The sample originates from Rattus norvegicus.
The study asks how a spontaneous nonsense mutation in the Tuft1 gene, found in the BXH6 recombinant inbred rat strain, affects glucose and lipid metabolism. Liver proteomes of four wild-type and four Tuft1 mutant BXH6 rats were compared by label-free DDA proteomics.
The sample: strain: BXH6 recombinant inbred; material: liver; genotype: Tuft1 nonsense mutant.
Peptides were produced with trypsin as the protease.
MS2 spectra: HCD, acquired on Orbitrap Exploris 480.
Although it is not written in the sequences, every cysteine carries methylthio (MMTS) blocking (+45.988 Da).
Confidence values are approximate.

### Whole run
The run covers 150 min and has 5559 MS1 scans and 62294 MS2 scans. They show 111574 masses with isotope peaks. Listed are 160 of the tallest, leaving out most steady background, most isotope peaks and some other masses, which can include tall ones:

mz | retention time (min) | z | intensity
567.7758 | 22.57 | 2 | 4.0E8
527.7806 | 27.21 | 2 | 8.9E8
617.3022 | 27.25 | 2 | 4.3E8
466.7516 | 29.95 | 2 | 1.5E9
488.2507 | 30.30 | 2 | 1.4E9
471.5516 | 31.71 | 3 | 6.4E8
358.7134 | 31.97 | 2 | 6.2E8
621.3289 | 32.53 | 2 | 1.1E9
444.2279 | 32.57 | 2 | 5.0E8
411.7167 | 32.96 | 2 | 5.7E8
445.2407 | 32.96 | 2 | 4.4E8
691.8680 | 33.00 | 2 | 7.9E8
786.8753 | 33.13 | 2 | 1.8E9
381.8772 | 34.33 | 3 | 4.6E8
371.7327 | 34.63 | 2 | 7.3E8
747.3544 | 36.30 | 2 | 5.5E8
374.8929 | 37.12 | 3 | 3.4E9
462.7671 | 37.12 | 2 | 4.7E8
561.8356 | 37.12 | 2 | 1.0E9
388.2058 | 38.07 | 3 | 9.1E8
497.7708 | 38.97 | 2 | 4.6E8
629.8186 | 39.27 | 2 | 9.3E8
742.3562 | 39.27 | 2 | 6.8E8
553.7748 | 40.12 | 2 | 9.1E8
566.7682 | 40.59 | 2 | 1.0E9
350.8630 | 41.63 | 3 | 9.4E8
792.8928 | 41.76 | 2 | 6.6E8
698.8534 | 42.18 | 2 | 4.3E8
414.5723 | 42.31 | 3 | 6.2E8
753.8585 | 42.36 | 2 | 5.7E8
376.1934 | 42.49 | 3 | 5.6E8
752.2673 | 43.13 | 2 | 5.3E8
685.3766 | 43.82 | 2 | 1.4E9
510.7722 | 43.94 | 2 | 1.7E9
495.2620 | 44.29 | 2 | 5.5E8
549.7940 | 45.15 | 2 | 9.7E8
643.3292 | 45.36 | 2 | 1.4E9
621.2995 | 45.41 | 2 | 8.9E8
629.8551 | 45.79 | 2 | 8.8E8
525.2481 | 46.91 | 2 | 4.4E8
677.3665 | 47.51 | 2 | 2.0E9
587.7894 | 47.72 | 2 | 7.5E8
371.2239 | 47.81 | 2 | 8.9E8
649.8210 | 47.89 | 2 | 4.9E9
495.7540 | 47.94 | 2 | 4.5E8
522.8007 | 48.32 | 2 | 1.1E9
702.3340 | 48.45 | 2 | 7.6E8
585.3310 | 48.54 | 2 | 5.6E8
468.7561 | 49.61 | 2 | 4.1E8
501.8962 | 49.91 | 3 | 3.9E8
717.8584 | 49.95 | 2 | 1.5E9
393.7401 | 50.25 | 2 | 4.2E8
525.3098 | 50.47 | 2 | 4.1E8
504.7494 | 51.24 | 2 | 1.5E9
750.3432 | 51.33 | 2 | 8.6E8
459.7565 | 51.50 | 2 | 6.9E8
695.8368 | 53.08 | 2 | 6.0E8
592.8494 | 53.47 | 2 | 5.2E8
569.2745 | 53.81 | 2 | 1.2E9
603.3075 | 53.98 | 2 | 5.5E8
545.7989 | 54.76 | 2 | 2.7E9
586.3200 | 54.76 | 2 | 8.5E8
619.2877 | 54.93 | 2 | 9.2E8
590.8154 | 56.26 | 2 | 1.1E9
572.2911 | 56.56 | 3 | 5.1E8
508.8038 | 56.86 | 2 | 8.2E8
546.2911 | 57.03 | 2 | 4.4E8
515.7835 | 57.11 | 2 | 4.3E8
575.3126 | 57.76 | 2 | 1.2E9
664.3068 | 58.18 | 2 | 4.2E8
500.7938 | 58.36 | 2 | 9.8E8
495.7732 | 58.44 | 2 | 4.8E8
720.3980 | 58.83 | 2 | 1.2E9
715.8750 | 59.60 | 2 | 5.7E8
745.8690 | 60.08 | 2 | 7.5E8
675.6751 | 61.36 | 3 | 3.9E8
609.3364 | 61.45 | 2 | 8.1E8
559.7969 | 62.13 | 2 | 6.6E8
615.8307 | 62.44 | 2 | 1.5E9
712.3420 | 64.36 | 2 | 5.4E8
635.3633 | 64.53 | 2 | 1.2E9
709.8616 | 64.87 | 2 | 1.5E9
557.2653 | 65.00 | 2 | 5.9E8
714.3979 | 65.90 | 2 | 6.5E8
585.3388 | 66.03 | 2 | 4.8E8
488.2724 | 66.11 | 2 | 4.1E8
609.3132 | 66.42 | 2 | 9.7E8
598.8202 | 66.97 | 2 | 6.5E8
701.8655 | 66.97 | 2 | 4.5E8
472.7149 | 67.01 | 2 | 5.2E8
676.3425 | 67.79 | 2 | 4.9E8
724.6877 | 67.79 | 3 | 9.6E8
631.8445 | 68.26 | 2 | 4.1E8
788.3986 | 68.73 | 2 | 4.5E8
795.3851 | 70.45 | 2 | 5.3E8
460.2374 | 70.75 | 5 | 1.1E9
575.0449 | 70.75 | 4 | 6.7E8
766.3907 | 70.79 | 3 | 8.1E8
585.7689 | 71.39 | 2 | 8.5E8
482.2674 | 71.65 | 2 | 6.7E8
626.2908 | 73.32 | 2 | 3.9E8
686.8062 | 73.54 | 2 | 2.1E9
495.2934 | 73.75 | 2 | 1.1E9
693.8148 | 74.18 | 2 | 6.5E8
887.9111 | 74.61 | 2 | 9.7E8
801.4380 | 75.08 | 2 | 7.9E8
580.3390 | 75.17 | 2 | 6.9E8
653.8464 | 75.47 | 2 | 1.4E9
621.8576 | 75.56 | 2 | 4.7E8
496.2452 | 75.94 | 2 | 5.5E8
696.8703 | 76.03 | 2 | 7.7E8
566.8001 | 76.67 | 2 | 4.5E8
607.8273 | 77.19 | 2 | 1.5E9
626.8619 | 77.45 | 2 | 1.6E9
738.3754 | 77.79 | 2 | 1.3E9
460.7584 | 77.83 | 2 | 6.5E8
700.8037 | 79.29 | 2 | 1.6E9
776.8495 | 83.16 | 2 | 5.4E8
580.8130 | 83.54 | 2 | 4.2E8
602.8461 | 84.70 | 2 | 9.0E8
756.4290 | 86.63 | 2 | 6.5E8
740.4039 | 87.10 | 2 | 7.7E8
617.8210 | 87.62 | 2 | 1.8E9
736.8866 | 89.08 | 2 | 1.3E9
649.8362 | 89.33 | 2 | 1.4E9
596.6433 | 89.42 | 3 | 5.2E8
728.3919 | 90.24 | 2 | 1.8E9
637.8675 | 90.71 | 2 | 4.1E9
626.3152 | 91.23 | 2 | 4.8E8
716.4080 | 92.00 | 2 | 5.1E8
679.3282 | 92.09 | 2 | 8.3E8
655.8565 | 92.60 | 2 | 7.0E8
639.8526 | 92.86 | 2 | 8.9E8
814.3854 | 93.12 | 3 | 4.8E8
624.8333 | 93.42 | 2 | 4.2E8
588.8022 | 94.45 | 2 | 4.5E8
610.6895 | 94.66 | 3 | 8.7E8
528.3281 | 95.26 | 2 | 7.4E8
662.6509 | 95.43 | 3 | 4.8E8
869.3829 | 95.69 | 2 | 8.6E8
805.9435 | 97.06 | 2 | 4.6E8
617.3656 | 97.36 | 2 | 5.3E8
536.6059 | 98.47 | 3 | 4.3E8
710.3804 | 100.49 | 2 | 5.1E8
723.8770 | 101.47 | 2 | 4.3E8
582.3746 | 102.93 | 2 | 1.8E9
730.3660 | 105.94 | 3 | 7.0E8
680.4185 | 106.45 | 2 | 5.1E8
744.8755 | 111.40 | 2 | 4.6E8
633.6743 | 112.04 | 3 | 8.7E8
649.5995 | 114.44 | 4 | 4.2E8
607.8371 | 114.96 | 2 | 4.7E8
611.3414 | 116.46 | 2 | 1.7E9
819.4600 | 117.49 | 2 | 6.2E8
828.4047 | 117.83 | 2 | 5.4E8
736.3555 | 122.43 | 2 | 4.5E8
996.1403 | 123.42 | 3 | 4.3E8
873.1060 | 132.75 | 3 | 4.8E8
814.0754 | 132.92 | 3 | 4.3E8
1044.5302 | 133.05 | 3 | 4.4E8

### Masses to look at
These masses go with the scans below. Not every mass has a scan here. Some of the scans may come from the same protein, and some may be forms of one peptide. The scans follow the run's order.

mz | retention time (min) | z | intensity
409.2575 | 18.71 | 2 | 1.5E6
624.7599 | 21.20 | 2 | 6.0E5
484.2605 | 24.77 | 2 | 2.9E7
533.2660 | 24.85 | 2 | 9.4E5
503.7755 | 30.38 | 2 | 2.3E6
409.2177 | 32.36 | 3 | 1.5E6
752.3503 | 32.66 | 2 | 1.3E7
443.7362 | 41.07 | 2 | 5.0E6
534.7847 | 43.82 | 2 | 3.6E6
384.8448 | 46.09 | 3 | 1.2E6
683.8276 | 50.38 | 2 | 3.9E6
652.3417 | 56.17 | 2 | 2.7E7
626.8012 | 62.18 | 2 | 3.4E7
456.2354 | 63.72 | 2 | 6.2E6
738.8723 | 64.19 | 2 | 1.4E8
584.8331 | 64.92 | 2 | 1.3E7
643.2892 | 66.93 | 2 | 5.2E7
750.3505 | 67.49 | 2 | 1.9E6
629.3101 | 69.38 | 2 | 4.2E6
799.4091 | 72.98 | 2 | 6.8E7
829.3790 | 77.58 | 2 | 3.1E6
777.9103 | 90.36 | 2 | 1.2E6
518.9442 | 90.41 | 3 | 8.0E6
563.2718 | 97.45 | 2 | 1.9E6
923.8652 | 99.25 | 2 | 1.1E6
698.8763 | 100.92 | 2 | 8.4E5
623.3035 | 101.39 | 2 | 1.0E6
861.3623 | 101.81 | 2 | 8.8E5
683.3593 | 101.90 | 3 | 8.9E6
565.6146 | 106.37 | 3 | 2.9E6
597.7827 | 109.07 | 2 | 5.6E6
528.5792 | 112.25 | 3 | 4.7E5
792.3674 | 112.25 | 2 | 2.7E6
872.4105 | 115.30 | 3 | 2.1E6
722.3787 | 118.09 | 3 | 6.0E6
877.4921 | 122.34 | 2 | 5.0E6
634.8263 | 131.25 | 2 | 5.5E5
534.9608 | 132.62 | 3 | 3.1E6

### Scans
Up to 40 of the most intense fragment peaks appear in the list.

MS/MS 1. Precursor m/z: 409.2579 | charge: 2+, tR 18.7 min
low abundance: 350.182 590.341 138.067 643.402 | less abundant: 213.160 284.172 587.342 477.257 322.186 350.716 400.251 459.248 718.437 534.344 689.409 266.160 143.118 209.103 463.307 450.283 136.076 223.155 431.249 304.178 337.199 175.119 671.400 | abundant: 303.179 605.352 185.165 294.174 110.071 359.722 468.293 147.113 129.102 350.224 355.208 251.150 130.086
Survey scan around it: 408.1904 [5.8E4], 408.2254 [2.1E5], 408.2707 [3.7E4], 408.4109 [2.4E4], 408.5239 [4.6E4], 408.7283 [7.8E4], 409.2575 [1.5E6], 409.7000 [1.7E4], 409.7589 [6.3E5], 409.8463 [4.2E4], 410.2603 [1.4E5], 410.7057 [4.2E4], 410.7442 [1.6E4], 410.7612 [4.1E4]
Explained peaks: 110.071: immonium H, 129.102: y1-H2O, 130.086: y1-NH3, 147.113: y1, 185.165: a2, 209.103: internal AH, 213.160: b2, 223.155: internal LH-CO, 251.150: internal LH, 266.160: y2-H2O, 284.172: y2, 303.179: y5^2, 322.186: internal HLA, 337.199: y3-H2O, 355.208: y3, 359.722: y6^2, 400.251: prec-H2O^2, 450.283: y4-H2O, 459.248: internal HLAH, 463.307: b4, 468.293: y4, 534.344: b5, 605.352: y5, 643.402: a6, 671.400: b6, 718.437: y6
Match: VLHLAHK
Probability: 99%

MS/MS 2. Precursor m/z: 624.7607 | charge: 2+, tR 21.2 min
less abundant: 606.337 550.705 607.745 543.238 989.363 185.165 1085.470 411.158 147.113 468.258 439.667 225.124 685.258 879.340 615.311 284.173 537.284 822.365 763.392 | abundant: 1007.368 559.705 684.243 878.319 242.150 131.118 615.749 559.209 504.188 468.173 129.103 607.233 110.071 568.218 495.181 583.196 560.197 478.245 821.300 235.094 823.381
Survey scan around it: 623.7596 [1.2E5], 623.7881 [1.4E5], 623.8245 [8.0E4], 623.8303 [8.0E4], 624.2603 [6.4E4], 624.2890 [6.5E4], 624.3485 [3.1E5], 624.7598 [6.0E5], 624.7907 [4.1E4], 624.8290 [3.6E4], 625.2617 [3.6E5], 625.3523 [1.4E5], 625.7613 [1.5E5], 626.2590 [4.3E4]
Explained peaks: 110.071: immonium H, 225.124: b2-NH3, 242.150: b2, 411.158: y7^2, 439.667: y8^2, 468.173: y4, 495.181: y9-H2O^2, 504.188: y9^2, 559.209: y10-H2O^2, 559.705: y10-NH3^2, 568.218: y10^2, 583.196: y5, 615.749: prec-H2O^2, 684.243: y6, 821.300: y7, 878.319: y8, 989.363: y9-H2O, 1007.368: y9
Match: LQEGHTDCSGR
Probability: 99%

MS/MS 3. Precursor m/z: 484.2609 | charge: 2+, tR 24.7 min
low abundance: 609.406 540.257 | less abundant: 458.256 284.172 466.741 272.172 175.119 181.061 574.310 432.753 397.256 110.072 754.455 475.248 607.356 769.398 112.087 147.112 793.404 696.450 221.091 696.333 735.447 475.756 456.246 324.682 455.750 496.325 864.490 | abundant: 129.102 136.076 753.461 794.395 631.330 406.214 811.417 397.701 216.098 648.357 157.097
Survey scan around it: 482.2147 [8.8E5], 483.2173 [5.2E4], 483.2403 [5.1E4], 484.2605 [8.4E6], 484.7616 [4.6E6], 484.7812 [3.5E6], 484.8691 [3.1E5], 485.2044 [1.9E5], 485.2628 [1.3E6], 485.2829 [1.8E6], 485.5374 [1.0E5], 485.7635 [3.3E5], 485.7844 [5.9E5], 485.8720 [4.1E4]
Explained peaks: 112.087: immonium R-NH3, 129.102: a2, 136.076: immonium Y, 157.097: b2, 175.119: y1, 221.091: internal YG, 272.172: y2, 324.682: y5^2, 397.701: y6-NH3^2, 406.214: y6^2, 455.750: y7^2, 475.248: prec-H2O^2, 540.257: internal YGYR, 574.310: y4-NH3, 631.330: y5-NH3, 648.357: y5, 793.404: b7, 794.395: y6-NH3, 811.417: y6
Match: GVYGYRPR
Probability: 99%

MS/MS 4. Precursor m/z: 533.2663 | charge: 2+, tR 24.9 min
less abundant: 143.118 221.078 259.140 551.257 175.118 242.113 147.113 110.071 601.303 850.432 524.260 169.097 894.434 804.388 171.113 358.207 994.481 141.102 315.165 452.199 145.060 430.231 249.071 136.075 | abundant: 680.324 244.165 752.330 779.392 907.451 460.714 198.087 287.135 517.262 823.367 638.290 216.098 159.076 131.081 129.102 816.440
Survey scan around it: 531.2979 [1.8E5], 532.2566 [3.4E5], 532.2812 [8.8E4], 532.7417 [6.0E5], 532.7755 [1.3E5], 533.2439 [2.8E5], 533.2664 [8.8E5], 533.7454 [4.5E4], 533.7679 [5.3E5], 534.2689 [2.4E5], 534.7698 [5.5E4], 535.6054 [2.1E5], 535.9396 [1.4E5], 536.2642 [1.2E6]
Explained peaks: 129.102: y1-H2O, 131.081: a2, 136.075: immonium Y, 143.118: internal AV-CO, 145.060: internal SG, 147.113: y1, 159.076: b2, 171.113: internal AV, 198.087: b3-H2O, 216.098: b3, 244.165: y2, 259.140: a4, 287.135: b4, 315.165: internal SGAV, 430.231: y4, 517.262: y5, 524.260: prec-H2O^2, 680.324: y6, 779.392: y7, 850.432: y8, 907.451: y9, 994.481: y10
Match: ASGAVYSGEPK
Probability: 99%

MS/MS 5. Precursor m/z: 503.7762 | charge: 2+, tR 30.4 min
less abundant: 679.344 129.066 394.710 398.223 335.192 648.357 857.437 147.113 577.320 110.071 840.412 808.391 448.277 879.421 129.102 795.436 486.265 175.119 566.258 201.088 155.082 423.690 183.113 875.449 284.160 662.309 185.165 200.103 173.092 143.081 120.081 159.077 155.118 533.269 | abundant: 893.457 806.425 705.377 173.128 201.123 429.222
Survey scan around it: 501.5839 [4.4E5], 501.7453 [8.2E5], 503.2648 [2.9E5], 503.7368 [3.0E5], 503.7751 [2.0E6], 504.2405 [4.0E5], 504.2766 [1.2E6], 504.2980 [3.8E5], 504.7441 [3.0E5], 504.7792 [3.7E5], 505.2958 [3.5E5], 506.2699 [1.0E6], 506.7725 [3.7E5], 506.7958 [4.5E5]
Explained peaks: 129.066: internal GA, 129.102: y1-H2O, 147.113: y1, 159.077: internal TG, 173.092: internal AE-CO, 173.128: a2, 183.113: b2-H2O, 201.088: internal AE, 201.123: b2, 284.160: b3-H2O, 335.192: y3, 394.710: y8-H2O^2, 448.277: y4, 577.320: y5, 648.357: y6, 705.377: y7, 806.425: y8, 875.449: y9-H2O, 893.457: y9
Match: ISTGAELSTK
Probability: 99%

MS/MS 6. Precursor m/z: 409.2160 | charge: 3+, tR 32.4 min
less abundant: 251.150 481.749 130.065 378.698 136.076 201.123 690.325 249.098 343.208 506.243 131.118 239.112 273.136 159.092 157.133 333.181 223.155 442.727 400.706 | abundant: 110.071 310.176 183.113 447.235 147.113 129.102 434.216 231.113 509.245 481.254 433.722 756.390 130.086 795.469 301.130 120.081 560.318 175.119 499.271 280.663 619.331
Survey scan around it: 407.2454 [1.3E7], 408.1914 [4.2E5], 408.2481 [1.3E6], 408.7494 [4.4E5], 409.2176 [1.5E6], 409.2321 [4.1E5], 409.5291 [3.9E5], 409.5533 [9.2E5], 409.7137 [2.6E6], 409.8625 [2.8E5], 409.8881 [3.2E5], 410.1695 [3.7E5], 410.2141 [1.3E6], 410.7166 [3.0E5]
Explained peaks: 110.071: immonium H, 129.102: y1-H2O, 130.086: y1-NH3, 147.113: y1, 201.123: a2, 333.181: y8^3, 378.698: y6^2, 433.722: y7-H2O^2, 434.216: y7-NH3^2, 442.727: y7^2, 499.271: y8^2, 506.243: y4, 619.331: y5, 756.390: y6
Match: EVLQHLETEK
Probability: 90%

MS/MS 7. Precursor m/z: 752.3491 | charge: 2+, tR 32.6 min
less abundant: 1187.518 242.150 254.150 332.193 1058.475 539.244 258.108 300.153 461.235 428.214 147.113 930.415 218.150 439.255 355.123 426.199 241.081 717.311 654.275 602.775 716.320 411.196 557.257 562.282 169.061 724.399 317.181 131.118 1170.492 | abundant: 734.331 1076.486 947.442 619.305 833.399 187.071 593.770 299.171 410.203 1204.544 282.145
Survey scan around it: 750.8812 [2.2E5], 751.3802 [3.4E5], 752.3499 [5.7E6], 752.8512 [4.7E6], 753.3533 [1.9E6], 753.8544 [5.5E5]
Explained peaks: 147.113: y1, 169.061: b2-H2O, 187.071: b2, 218.150: y2, 242.150: internal LQ, 258.108: internal QE, 282.145: b3-H2O, 299.171: internal GLQ, 300.153: b3, 332.193: y3, 410.203: b4-H2O, 428.214: b4, 461.235: y4, 539.244: b5-H2O, 557.257: b5, 562.282: y5, 593.770: y11-H2O^2, 602.775: y11^2, 619.305: y6, 654.275: b6-NH3, 716.320: y7-H2O, 717.311: y7-NH3, 734.331: y7, 833.399: y8, 930.415: y9-NH3, 947.442: y9, 1058.475: y10-H2O, 1076.486: y10, 1187.518: y11-NH3, 1204.544: y11
Match: EGLQENVDGTENAK
Probability: 99%

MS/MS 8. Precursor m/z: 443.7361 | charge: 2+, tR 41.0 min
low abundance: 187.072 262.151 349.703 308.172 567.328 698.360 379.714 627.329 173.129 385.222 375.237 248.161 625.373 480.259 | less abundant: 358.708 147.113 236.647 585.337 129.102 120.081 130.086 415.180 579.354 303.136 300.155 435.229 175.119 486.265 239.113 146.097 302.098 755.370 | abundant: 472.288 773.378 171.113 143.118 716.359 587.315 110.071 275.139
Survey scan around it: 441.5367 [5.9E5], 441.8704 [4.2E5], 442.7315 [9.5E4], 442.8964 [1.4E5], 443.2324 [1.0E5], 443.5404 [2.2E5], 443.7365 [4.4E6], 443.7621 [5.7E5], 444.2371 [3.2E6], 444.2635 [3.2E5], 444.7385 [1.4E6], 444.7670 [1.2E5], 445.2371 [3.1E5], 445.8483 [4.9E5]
Explained peaks: 143.118: a2, 171.113: b2, 175.119: y1, 187.072: internal GE, 236.647: y4^2, 262.151: y2, 300.155: b3, 302.098: internal GED, 375.237: y3, 415.180: b4, 472.288: y4, 587.315: y5, 716.359: y6, 755.370: y7-H2O, 773.378: y7
Match: LGEDPLSR
Probability: 99%

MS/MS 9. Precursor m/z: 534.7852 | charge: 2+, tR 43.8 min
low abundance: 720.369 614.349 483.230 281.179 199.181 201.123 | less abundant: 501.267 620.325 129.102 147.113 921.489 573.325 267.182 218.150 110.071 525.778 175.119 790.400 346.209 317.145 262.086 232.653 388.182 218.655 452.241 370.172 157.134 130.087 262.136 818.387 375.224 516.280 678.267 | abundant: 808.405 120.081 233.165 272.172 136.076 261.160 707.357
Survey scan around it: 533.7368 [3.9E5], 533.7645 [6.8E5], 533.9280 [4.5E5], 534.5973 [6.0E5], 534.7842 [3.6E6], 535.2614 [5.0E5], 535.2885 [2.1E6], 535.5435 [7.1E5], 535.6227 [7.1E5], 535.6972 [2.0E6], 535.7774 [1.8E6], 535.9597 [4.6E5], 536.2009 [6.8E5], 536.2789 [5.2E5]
Explained peaks: 120.081: immonium F, 129.102: y1-H2O, 130.087: y1-NH3, 147.113: y1, 233.165: a2, 261.160: b2, 262.136: y2, 375.224: y3, 452.241: y9-H2O^2, 525.778: prec-H2O^2, 620.325: y6, 707.357: y7, 790.400: y8-H2O, 808.405: y8, 921.489: y9
Match: FLTSSGTLDK
Probability: 99%

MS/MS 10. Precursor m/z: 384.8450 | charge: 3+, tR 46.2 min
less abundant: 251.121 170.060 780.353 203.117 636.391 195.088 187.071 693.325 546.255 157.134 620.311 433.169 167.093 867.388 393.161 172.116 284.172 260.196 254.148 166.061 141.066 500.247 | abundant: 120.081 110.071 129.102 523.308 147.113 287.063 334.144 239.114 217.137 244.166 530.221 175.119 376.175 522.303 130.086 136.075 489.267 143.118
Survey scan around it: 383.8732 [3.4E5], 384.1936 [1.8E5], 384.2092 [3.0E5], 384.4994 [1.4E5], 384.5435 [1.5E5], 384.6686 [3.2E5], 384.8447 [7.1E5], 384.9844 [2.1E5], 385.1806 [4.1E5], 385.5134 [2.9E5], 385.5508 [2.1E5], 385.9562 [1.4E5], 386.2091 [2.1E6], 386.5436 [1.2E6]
Explained peaks: 110.071: immonium H, 120.081: immonium F, 129.102: y1-H2O, 130.086: y1-NH3, 143.118: a2, 147.113: y1, 284.172: y2, 433.169: y3, 546.255: y4, 693.325: y5, 780.353: y6, 867.388: y7
Match: VADSSFLCHK
Probability: 99%

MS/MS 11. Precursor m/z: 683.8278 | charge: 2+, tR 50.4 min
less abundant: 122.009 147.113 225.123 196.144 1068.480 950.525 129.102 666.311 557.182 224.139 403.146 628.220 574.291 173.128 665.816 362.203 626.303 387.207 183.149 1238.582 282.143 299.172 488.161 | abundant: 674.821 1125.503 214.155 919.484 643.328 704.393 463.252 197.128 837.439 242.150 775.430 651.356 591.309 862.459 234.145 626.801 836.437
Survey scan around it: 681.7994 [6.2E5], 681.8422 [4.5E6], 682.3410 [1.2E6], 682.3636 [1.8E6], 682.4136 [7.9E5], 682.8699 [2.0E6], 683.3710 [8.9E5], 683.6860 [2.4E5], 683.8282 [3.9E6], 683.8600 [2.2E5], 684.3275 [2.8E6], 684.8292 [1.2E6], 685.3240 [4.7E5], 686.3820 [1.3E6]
Explained peaks: 129.102: y1-H2O, 147.113: y1, 214.155: a2, 224.139: b2-H2O, 225.123: b2-NH3, 234.145: y2, 242.150: b2, 282.143: b3-NH3, 299.172: b3, 362.203: y3, 463.252: y4, 488.161: b5-NH3, 591.309: y5, 674.821: prec-H2O^2, 704.393: y6, 775.430: y7, 862.459: y8, 919.484: y9, 1068.480: y10, 1125.503: y11, 1238.582: y12
Match: QLGCGSALQTQSK
Probability: 99%

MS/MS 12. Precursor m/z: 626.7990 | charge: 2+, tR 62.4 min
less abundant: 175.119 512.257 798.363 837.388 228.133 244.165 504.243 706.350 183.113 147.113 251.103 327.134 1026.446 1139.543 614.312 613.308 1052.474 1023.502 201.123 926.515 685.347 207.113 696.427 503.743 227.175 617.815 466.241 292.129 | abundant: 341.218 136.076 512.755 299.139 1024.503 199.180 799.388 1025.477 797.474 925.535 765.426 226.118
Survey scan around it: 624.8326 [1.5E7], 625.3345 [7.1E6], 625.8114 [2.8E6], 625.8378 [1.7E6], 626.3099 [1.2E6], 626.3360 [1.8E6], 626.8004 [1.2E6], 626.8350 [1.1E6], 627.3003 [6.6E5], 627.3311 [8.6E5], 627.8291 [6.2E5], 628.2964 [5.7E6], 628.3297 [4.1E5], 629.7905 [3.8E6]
Explained peaks: 147.113: y1, 183.113: b2-H2O, 201.123: b2, 706.350: y6, 837.388: y7, 1052.474: y9
Match: LSSQMAEDMLK
Probability: 90%
Probable second peptide in the scan: YYQTIEIPPK, charge 2, m/z 626.34; its peaks: 244.165: y2, 327.134: b2, 341.218: y3, 696.427: y6, 797.474: y7, 798.363: b6, 925.535: y8

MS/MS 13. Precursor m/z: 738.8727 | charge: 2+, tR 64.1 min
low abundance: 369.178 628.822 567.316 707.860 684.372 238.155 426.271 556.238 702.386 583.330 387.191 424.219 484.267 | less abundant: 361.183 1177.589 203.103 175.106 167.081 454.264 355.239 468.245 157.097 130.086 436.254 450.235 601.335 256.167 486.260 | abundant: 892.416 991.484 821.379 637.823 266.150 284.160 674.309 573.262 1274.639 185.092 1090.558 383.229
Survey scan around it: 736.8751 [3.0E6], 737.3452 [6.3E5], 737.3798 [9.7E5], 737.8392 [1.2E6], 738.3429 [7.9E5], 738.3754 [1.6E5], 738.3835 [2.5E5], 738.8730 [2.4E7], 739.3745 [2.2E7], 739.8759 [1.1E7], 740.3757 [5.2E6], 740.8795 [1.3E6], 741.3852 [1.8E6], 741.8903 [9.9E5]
Explained peaks: 175.106: a2, 185.092: b2-H2O, 203.103: b2, 266.150: internal PSV-H2O, 284.160: internal PSV, 361.183: y3, 369.178: b4-H2O, 383.229: internal PSVV, 387.191: b4, 454.264: internal PSVVA, 468.245: b5-H2O, 486.260: b5, 556.238: y5-NH3, 567.316: b6-H2O, 573.262: y5, 601.335: internal PSVVAF, 628.822: y12-H2O^2, 637.823: y12^2, 674.309: y6, 821.379: y7, 892.416: y8, 991.484: y9, 1090.558: y10, 1177.589: y11, 1274.639: y12
Match: TTPSVVAFTPDGER
Probability: 99%

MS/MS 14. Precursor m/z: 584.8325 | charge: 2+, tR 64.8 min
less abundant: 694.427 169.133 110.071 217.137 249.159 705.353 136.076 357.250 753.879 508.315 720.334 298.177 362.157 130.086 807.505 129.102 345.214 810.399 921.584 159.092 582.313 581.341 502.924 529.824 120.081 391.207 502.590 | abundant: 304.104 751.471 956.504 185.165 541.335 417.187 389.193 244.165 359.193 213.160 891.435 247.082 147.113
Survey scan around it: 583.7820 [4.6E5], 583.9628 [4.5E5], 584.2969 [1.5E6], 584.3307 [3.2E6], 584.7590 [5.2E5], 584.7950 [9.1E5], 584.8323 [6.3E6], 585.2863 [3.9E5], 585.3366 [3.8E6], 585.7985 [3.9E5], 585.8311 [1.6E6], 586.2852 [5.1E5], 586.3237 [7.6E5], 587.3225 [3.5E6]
Explained peaks: 110.071: immonium H, 129.102: y1-H2O, 130.086: y1-NH3, 147.113: y1, 185.165: a2, 213.160: b2, 357.250: y3, 362.157: b3, 581.341: y5, 694.427: y6, 807.505: y7, 956.504: y8
Match: VICILSHPIK
Probability: 99%

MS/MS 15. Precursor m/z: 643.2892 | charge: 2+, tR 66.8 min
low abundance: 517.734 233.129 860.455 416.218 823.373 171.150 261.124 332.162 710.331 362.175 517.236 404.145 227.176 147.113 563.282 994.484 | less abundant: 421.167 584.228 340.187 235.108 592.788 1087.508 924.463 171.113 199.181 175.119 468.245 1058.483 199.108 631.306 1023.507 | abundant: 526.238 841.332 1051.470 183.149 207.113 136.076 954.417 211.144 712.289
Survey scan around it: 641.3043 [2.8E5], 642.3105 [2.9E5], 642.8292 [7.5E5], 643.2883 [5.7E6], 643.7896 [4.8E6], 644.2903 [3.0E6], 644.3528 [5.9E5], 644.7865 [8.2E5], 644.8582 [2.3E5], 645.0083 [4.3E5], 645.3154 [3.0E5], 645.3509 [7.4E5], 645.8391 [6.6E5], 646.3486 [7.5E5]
Explained peaks: 136.076: immonium Y, 175.119: y1, 183.149: internal PI-CO, 207.113: a2, 211.144: internal PI, 233.129: internal YP-CO, 235.108: b2, 261.124: internal YP, 332.162: b3, 340.187: internal PIE, 404.145: y3-NH3, 421.167: y3, 468.245: internal PIEQ, 517.236: y8-H2O^2, 526.238: y8^2, 584.228: y4, 631.306: internal PIEQY, 712.289: y5, 841.332: y6, 954.417: y7, 1051.470: y8
Match: AYPIEQYPCR
Probability: 99%

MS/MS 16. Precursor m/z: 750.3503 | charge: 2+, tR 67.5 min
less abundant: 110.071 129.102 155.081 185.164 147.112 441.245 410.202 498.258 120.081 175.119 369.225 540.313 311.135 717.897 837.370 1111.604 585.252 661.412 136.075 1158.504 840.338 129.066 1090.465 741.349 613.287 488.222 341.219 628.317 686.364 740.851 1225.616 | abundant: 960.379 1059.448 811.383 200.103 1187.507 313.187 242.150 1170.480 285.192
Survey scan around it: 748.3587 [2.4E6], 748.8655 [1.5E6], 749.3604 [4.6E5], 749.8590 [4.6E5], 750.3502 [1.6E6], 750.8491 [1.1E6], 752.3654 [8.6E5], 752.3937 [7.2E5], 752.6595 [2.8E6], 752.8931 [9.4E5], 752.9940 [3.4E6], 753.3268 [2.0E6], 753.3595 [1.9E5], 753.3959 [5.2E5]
Explained peaks: 129.066: b2, 129.102: y1-H2O, 136.075: immonium Y, 147.112: y1, 200.103: b3, 242.150: internal LQ, 285.192: a4, 313.187: b4, 341.219: internal LQV, 441.245: b5, 498.258: y4, 540.313: b6, 585.252: y10-H2O^2, 613.287: y5, 741.349: prec-H2O^2, 811.383: y7, 960.379: y8, 1059.448: y9, 1170.480: y10-NH3, 1187.507: y10
Match: AGALQVCPTDSYTK
Probability: 99%

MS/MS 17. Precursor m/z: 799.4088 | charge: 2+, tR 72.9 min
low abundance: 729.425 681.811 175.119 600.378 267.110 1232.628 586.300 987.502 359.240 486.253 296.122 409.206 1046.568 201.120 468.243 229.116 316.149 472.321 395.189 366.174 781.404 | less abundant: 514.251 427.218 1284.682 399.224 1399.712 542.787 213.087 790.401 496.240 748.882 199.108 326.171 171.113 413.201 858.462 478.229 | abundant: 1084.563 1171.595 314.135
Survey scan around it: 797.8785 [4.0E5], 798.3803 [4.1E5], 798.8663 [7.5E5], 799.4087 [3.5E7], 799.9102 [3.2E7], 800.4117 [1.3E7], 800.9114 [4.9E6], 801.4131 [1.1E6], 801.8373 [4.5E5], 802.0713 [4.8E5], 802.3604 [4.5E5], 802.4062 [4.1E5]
Explained peaks: 171.113: a2, 175.119: y1, 199.108: b2, 213.087: internal PD, 296.122: b3-H2O, 314.135: b3, 316.149: internal DLS, 326.171: internal PDL, 359.240: y3, 399.224: a4, 409.206: b4-H2O, 413.201: internal PDLS, 427.218: b4, 472.321: y4, 486.253: a5, 496.240: b5-H2O, 514.251: b5, 542.787: y9^2, 586.300: y10^2, 600.378: y5, 729.425: y6, 748.882: y13^2, 790.401: prec-H2O^2, 858.462: y7, 987.502: y8, 1084.563: y9, 1171.595: y10, 1284.682: y11, 1399.712: y12
Match: TPDLSPEEEQLALR
Probability: 99%

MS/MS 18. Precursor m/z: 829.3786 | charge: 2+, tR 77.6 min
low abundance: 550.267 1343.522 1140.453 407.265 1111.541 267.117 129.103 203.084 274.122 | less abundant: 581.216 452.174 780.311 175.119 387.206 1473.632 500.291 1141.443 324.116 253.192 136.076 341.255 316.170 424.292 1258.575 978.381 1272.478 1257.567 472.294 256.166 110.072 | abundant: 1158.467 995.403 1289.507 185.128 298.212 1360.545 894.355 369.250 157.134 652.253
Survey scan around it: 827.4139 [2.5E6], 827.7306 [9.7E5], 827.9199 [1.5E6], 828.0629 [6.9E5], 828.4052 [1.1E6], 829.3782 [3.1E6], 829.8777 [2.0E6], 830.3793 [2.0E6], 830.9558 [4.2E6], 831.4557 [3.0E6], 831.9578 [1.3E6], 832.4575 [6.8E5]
Explained peaks: 136.076: immonium Y, 157.134: a2, 175.119: y1, 185.128: b2, 203.084: internal AM, 298.212: b3, 316.170: internal LAM, 324.116: y2, 341.255: a4, 369.250: b4, 452.174: y3, 472.294: a5, 500.291: b5, 581.216: y4, 652.253: y5, 780.311: y6, 894.355: y7, 978.381: y8-NH3, 995.403: y8, 1140.453: y9-H2O, 1141.443: y9-NH3, 1158.467: y9, 1272.478: y10-NH3, 1289.507: y10, 1343.522: y11-NH3, 1360.545: y11, 1473.632: y12
Match: ALLAMYTNQAEQCR
Probability: 99%

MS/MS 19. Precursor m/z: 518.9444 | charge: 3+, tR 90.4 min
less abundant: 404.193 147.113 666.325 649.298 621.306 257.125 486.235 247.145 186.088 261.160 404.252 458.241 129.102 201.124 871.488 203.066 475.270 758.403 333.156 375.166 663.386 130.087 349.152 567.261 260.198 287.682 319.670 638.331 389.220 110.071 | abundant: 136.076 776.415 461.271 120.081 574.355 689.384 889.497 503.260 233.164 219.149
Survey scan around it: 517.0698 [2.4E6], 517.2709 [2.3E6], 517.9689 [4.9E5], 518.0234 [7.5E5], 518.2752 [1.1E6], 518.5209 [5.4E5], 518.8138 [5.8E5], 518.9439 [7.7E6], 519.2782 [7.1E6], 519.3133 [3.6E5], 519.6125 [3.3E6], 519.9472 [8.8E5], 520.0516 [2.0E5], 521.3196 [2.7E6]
Explained peaks: 120.081: immonium F, 129.102: y1-H2O, 130.087: y1-NH3, 136.076: immonium Y, 147.113: y1, 186.088: internal AN, 201.124: internal LS, 203.066: internal SD, 219.149: a2, 247.145: b2, 257.125: internal ANA, 260.198: y2, 287.682: y6^2, 333.156: internal FAN, 349.152: internal NAY, 404.193: internal FANA, 404.252: y4, 461.271: y5, 475.270: a5, 486.235: b5-NH3, 503.260: b5, 574.355: y6, 638.331: a6, 649.298: b6-NH3, 666.325: b6, 689.384: y7, 758.403: y8-H2O, 776.415: y8, 871.488: y9-H2O, 889.497: y9
Match: VFANAYLSDLGGSIK
Probability: 99%

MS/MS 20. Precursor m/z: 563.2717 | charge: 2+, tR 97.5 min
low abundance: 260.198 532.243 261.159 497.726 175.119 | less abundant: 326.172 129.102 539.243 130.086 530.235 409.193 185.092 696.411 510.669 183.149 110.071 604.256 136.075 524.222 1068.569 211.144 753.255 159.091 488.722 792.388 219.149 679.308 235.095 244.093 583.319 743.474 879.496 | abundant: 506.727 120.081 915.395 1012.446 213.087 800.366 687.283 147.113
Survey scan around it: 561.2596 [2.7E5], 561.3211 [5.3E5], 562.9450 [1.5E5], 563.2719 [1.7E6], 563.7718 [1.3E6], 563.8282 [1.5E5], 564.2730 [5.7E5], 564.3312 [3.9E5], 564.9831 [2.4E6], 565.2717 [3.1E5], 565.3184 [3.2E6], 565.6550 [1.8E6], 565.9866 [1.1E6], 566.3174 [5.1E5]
Explained peaks: 129.102: y1-H2O, 130.086: y1-NH3, 136.075: immonium Y, 147.113: y1, 183.149: a2, 185.092: internal PD-CO, 211.144: b2, 213.087: internal PD, 260.198: y2, 326.172: b3, 409.193: y3, 497.726: y8-H2O^2, 506.727: y8^2, 524.222: y4, 687.283: y5, 753.255: internal PDIYDC, 800.366: y6, 915.395: y7, 1012.446: y8
Match: IPDIYDCIK
Probability: 99%

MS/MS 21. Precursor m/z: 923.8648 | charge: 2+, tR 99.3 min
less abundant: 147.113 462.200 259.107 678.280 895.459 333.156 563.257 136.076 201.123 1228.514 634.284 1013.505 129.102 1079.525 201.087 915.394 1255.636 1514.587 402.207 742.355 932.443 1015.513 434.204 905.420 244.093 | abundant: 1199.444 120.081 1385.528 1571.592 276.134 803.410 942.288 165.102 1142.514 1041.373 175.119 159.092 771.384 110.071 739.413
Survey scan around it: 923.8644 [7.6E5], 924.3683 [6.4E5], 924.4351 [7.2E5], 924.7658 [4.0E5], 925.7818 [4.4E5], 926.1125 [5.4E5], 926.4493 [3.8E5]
Explained peaks: 120.081: immonium F, 159.092: immonium W, 175.119: y1, 201.123: internal TV, 259.107: b2-NH3, 276.134: b2, 333.156: b3, 434.204: a4, 462.200: b4, 563.257: y4, 678.280: y5, 905.420: b8, 1041.373: y8, 1199.444: y10, 1385.528: y11, 1571.592: y13
Match: FQGEWGTVCDDSWDR
Probability: 99%

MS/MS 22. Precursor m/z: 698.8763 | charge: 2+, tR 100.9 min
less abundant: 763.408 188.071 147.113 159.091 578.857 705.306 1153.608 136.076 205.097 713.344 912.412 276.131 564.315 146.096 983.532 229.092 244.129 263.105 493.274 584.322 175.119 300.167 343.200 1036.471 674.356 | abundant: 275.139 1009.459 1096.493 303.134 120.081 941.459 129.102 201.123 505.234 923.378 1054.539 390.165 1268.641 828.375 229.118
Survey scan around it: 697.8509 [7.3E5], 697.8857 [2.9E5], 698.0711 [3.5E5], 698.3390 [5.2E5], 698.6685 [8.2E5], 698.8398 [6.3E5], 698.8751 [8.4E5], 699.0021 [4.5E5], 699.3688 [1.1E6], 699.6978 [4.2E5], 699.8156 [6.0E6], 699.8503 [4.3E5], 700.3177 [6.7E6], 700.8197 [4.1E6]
Explained peaks: 136.076: immonium Y, 175.119: y1, 244.129: b2, 343.200: b3, 713.344: y5, 828.375: y6, 941.459: y7, 1054.539: y8, 1153.608: y9, 1268.641: y10
Match: KDVIIDLLCYR
Probability: 99%

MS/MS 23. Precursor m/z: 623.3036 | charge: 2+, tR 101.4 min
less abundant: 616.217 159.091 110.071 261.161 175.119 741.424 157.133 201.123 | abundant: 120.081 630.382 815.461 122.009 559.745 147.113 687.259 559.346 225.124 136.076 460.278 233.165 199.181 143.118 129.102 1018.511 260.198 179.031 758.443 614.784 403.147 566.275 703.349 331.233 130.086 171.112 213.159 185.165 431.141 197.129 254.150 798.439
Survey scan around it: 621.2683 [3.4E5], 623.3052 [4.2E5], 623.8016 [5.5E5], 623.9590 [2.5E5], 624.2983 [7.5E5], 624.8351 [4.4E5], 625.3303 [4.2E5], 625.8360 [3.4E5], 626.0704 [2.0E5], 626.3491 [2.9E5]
Explained peaks: 129.102: y1-H2O, 130.086: y1-NH3, 143.118: internal LG-CO, 147.113: y1, 171.112: internal LG, 197.129: a2, 225.124: b2, 254.150: a3, 260.198: y2, 331.233: y3, 403.147: a4, 431.141: b4, 460.278: y4, 559.346: y5, 614.784: prec-NH3^2, 616.217: b6, 630.382: y6, 687.259: b7, 758.443: y7, 798.439: y8-NH3, 815.461: y8
Match: (-17.03)-QLGCGQAVEALK
Probability: 99%

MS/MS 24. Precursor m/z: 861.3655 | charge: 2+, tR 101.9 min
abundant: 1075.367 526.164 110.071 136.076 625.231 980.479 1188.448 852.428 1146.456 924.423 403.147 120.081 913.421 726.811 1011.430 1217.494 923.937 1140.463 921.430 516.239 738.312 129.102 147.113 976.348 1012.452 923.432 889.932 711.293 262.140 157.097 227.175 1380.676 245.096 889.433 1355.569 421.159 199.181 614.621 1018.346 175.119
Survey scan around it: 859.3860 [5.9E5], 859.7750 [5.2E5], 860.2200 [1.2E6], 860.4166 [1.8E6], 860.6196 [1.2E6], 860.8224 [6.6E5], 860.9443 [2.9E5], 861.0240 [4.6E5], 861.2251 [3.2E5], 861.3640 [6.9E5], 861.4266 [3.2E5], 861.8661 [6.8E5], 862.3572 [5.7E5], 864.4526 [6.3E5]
Explained peaks: 129.102: y1-H2O, 147.113: y1, 262.140: y2, 526.164: y4, 625.231: y5, 711.293: b7, 726.811: y12^2, 738.312: y6, 1011.430: y8, 1140.463: y9, 1355.569: y11
Match: (-17.03)-QASPSQESWIVCDDK
Probability: 99%

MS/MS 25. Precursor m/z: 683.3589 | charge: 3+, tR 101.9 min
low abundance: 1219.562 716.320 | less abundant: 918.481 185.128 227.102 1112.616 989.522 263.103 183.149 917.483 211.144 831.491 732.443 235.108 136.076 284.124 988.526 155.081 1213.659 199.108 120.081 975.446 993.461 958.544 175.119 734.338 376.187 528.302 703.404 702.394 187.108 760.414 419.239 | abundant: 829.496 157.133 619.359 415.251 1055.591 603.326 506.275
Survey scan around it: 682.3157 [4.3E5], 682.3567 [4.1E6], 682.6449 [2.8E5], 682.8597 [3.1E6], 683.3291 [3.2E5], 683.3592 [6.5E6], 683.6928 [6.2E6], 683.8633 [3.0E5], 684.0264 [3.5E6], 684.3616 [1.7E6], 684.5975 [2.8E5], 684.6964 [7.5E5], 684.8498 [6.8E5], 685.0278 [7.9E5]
Explained peaks: 136.076: immonium Y, 155.081: internal GP, 157.133: a2, 175.119: y1, 183.149: internal PL-CO, 185.128: b2, 199.108: internal PE-CO, 211.144: internal PL, 227.102: internal PE, 284.124: internal GPE, 415.251: y7^2, 419.239: y3, 506.275: y4, 528.302: y9^2, 619.359: y5, 732.443: y6, 829.496: y7, 958.544: y8, 975.446: b12-H2O, 993.461: b12, 1055.591: y9, 1112.616: y10, 1213.659: y11, 1219.562: b14
Match: ALGGASGGYTTGPEPLISLMR
Probability: 99%

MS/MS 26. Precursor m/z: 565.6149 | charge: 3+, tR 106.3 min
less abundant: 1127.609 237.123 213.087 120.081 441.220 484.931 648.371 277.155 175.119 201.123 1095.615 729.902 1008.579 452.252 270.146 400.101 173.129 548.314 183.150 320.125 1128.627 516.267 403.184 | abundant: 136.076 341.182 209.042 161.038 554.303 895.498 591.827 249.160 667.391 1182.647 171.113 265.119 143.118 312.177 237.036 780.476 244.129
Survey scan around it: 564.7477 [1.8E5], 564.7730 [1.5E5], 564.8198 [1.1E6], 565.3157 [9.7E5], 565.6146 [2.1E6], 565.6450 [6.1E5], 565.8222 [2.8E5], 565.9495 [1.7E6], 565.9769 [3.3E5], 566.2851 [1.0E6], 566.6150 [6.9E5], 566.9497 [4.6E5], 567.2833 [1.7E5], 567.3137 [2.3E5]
Explained peaks: 136.076: immonium Y, 173.129: internal LS-CO, 175.119: y1, 201.123: internal LS, 209.042: a2, 237.036: b2, 249.160: internal YL-CO, 277.155: internal YL, 312.177: y2, 400.101: b3, 403.184: internal SSLD, 441.220: y3, 548.314: y9^2, 554.303: y4, 591.827: y10^2, 648.371: y11^2, 667.391: y5, 729.902: y12^2, 780.476: y6, 895.498: y7, 1008.579: y8, 1095.615: y9, 1182.647: y10
Match: SCYLSSLDLLLEHR
Probability: 99%

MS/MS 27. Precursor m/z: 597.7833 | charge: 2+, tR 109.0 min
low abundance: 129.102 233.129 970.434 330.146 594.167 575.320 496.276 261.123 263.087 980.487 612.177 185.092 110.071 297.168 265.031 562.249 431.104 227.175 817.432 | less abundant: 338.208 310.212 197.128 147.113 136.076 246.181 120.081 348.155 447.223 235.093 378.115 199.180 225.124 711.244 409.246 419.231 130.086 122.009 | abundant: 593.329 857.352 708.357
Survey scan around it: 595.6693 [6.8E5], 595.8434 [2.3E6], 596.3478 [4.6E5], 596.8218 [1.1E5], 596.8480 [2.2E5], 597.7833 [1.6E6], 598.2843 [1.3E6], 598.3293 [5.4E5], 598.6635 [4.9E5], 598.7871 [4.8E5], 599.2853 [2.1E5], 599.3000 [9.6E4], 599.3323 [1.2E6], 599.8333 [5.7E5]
Explained peaks: 129.102: y1-H2O, 130.086: y1-NH3, 136.076: immonium Y, 147.113: y1, 185.092: internal PS, 197.128: a2, 199.180: internal LI-CO, 225.124: b2, 227.175: internal LI, 235.093: internal IC-CO, 246.181: y2, 263.087: internal IC, 265.031: internal CD, 297.168: y5^2, 310.212: a3, 330.146: internal PSY-H2O, 338.208: b3, 348.155: internal PSY, 378.115: internal ICD, 409.246: y3, 447.223: internal PSYV, 496.276: y4, 575.320: y5-H2O, 593.329: y5, 708.357: y6, 857.352: y7, 970.434: y8
Match: (-17.03)-QLICDPSYVK
Probability: 99%

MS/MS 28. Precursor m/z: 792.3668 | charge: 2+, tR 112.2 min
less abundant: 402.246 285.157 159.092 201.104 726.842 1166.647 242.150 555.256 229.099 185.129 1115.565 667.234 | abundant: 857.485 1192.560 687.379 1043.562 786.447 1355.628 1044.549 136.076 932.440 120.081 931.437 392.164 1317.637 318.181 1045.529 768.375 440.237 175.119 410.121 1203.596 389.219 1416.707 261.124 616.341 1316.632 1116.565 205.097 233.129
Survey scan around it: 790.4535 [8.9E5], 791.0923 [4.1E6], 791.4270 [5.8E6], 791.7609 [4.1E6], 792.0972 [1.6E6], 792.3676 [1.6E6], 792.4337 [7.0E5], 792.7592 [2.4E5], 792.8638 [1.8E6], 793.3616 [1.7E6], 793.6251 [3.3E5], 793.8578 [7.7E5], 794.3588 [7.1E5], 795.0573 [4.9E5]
Explained peaks: 136.076: immonium Y, 159.092: immonium W, 175.119: y1, 201.104: a2, 229.099: b2, 233.129: internal PY-CO, 242.150: internal AVA, 261.124: internal PY, 392.164: b3, 402.246: y3, 410.121: internal PYC, 616.341: y5, 667.234: internal PYCWA, 687.379: y6, 726.842: y12^2, 786.447: y7, 857.485: y8, 1043.562: y9, 1192.560: y10, 1355.628: y11
Match: MPYCWAVAVDNLR
Probability: 99%

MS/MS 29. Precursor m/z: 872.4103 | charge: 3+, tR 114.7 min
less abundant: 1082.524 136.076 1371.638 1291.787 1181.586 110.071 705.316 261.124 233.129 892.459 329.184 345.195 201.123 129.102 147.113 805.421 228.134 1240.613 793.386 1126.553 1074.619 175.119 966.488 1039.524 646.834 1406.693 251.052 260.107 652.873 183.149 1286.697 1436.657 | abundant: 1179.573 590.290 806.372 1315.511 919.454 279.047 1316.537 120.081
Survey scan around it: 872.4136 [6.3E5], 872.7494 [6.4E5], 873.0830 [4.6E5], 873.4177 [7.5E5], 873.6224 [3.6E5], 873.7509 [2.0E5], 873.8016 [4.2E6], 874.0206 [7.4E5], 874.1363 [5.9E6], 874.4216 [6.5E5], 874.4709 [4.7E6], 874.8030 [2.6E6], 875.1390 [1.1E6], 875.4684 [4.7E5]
Explained peaks: 129.102: y1-H2O, 136.076: immonium Y, 147.113: y1, 201.123: internal LS, 228.134: internal VQ, 233.129: internal PY-CO, 251.052: a2, 261.124: internal PY, 279.047: b2, 329.184: internal VQT, 590.290: y11^2, 646.834: y12^2, 705.316: y7, 806.372: y8, 919.454: y9, 1082.524: y10, 1179.573: y11, 1406.693: y13, 1436.657: b13
Match: CELSSSVQTDINLPYLTMDASGPK
Probability: 90%

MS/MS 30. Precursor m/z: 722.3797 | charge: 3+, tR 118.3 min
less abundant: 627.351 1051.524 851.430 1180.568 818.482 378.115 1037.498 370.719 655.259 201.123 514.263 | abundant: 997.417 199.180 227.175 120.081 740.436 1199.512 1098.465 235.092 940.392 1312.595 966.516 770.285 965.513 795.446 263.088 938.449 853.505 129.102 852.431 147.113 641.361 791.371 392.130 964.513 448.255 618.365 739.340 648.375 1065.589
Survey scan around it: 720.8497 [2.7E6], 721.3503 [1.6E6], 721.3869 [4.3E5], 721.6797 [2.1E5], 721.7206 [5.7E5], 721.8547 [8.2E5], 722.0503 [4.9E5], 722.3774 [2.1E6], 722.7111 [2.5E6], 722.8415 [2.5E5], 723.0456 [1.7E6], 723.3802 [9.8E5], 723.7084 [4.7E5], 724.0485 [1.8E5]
Explained peaks: 129.102: y1-H2O, 147.113: y1, 199.180: a2, 227.175: b2, 235.092: internal CL-CO, 263.088: internal CL, 641.361: b7, 655.259: y5, 740.436: b8, 770.285: y6, 853.505: b9, 940.392: y8, 997.417: y9, 1098.465: y10, 1199.512: y11, 1312.595: y12
Match: ILATGANVILTTGGIDDMCLK
Probability: 90%

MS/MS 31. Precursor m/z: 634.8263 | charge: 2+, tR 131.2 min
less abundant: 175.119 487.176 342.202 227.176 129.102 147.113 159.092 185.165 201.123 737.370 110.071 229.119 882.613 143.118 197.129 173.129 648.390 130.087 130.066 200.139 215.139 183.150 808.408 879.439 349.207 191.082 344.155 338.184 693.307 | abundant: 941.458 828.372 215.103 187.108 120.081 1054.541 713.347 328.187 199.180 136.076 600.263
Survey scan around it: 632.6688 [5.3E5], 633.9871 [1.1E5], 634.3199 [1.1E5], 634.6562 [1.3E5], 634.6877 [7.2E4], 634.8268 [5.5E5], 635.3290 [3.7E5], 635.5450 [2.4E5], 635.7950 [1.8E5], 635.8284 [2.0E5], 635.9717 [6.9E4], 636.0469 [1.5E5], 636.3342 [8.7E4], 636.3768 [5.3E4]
Compared with scan 22, the neutral mass is about 128.10 Da lighter. Recurring here: that scan's y1, y5, y6, y7 and y8. Shifted by that mass: that scan's b3 to 215.103 (b2 here).
Explained peaks: 136.076: immonium Y, 175.119: y1, 187.108: a2, 199.180: internal II-CO, 201.123: internal ID-CO, 215.103: b2, 227.176: internal II, 229.119: internal ID, 328.187: b3, 338.184: y2, 342.202: internal IID, 487.176: y3, 600.263: y4, 713.347: y5, 828.372: y6, 941.458: y7, 1054.541: y8
Match: DVIIDLLCYR
Probability: 99%

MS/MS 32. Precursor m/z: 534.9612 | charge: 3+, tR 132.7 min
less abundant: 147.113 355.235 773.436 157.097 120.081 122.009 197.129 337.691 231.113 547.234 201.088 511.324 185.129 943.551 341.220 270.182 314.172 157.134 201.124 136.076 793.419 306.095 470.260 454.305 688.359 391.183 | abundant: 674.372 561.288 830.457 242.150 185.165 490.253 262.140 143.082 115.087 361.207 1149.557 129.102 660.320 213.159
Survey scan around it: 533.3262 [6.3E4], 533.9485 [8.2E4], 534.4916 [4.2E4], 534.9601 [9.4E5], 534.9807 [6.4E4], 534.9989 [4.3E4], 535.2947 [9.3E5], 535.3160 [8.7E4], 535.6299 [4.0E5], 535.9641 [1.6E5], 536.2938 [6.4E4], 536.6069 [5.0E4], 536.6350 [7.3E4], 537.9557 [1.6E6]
Explained peaks: 115.087: a2, 129.102: y1-H2O, 143.082: b2, 147.113: y1, 157.097: internal VG, 157.134: internal IA-CO, 185.129: internal IA, 185.165: internal VI-CO, 201.088: internal AE, 213.159: internal VI, 242.150: b3, 262.140: y2, 270.182: internal IVG, 306.095: internal VGC, 314.172: internal IAE, 337.691: y6^2, 341.220: internal GVIA, 355.235: b4, 361.207: y3, 454.305: b5, 490.253: y4, 511.324: b6, 561.288: y5, 660.320: b7, 674.372: y6, 773.436: y7, 830.457: y8, 943.551: y9, 1149.557: y11
Match: AAVIVGCIGVIAEVDK
Probability: 99%

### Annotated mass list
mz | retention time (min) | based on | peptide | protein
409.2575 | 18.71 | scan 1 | VLHLAHK | Rabggta
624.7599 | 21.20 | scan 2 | LQEGHTDCSGR | Cd163
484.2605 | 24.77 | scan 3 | GVYGYRPR | Dhtkd1
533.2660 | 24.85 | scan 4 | ASGAVYSGEPK | Sgpl1
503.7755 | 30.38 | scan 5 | ISTGAELSTK | Map7d1
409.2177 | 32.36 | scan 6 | EVLQHLETEK | Rabggta
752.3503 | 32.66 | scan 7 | EGLQENVDGTENAK | Slco1a4 (or a close relative)
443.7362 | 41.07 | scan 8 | LGEDPLSR | Eif3a
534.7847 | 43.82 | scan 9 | FLTSSGTLDK | Cyp1a1
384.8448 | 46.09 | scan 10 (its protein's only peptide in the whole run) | VADSSFLCHK | Abtb1 (rests on one peptide)
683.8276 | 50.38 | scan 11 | QLGCGSALQTQSK | Cd163
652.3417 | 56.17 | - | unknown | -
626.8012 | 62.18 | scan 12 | LSSQMAEDMLK | Gcat
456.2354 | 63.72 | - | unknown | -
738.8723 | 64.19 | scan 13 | TTPSVVAFTPDGER | Hspa9
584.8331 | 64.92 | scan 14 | VICILSHPIK | Gdi2
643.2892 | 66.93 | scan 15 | AYPIEQYPCR | Uroc1
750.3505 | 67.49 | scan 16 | AGALQVCPTDSYTK | Tln2
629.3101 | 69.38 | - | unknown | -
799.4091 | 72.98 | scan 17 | TPDLSPEEEQLALR | Uroc1
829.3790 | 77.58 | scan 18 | ALLAMYTNQAEQCR | Srp72
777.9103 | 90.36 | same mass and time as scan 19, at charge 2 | VFANAYLSDLGGSIK | Aldh1a1
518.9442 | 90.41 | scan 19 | VFANAYLSDLGGSIK | Aldh1a1
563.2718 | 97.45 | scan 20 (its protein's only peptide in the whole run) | IPDIYDCIK | Ppip5k2 (rests on one peptide)
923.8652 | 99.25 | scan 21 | FQGEWGTVCDDSWDR | Cd163
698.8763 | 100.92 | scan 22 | KDVIIDLLCYR | Dhtkd1
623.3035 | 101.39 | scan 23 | (-17.03)-QLGCGQAVEALK | Cd163
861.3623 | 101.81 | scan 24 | (-17.03)-QASPSQESWIVCDDK | Cd163
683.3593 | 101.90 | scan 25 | ALGGASGGYTTGPEPLISLMR | Gcat
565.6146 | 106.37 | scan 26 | SCYLSSLDLLLEHR | Macrod1
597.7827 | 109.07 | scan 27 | (-17.03)-QLICDPSYVK | Gdi2
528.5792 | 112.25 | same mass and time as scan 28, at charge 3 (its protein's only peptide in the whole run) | MPYCWAVAVDNLR | Nadk2 (rests on one peptide)
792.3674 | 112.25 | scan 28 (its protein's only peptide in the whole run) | MPYCWAVAVDNLR | Nadk2 (rests on one peptide)
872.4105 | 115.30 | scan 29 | CELSSSVQTDINLPYLTMDASGPK | Hspa9
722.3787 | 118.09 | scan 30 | ILATGANVILTTGGIDDMCLK | Tcp1
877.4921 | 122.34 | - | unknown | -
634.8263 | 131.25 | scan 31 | DVIIDLLCYR | Dhtkd1
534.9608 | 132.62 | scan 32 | AAVIVGCIGVIAEVDK | Uroc1

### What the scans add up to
- Scans 1 and 6: 2 peptides of Geranylgeranyl transferase type-2 subunit alpha (Rabggta, Q08602). These scans cover residues 71-80 and 445-451 of its 567 residues.
- Scans 2, 11, 21, 23 and 24: 5 peptides of Scavenger receptor cysteine-rich type 1 protein M130 (Cd163, A0A0G2JVY2). These scans cover residues 282-296, 412-424, 916-930, 933-943 and 971-982 of its 1151 residues.
- Scans 3, 22 and 31: 3 peptides of 2-oxoadipate dehydrogenase complex component E1 (Dhtkd1, Q4KLP0). These scans cover residues 29-36 and 421-431 of its 920 residues.
- Scans 12 and 25: 2 peptides of Glycine C-acetyltransferase (Gcat, A0ABK0M2J0). These scans cover residues 263-283 and 355-365 of its 420 residues.
- Scans 13 and 29: 2 peptides of Stress-70 protein, mitochondrial (Hspa9, P48721). These scans cover residues 86-99 and 317-340 of its 679 residues.
- Scans 14 and 27: 2 peptides of Rab GDP dissociation inhibitor beta (Gdi2, P50399). These scans cover residues 279-288 and 300-309 of its 445 residues.
- Scans 15, 17 and 32: 3 peptides of Urocanate hydratase (Uroc1, D3ZIC2). These scans cover residues 33-46, 87-96 and 259-274 of its 676 residues.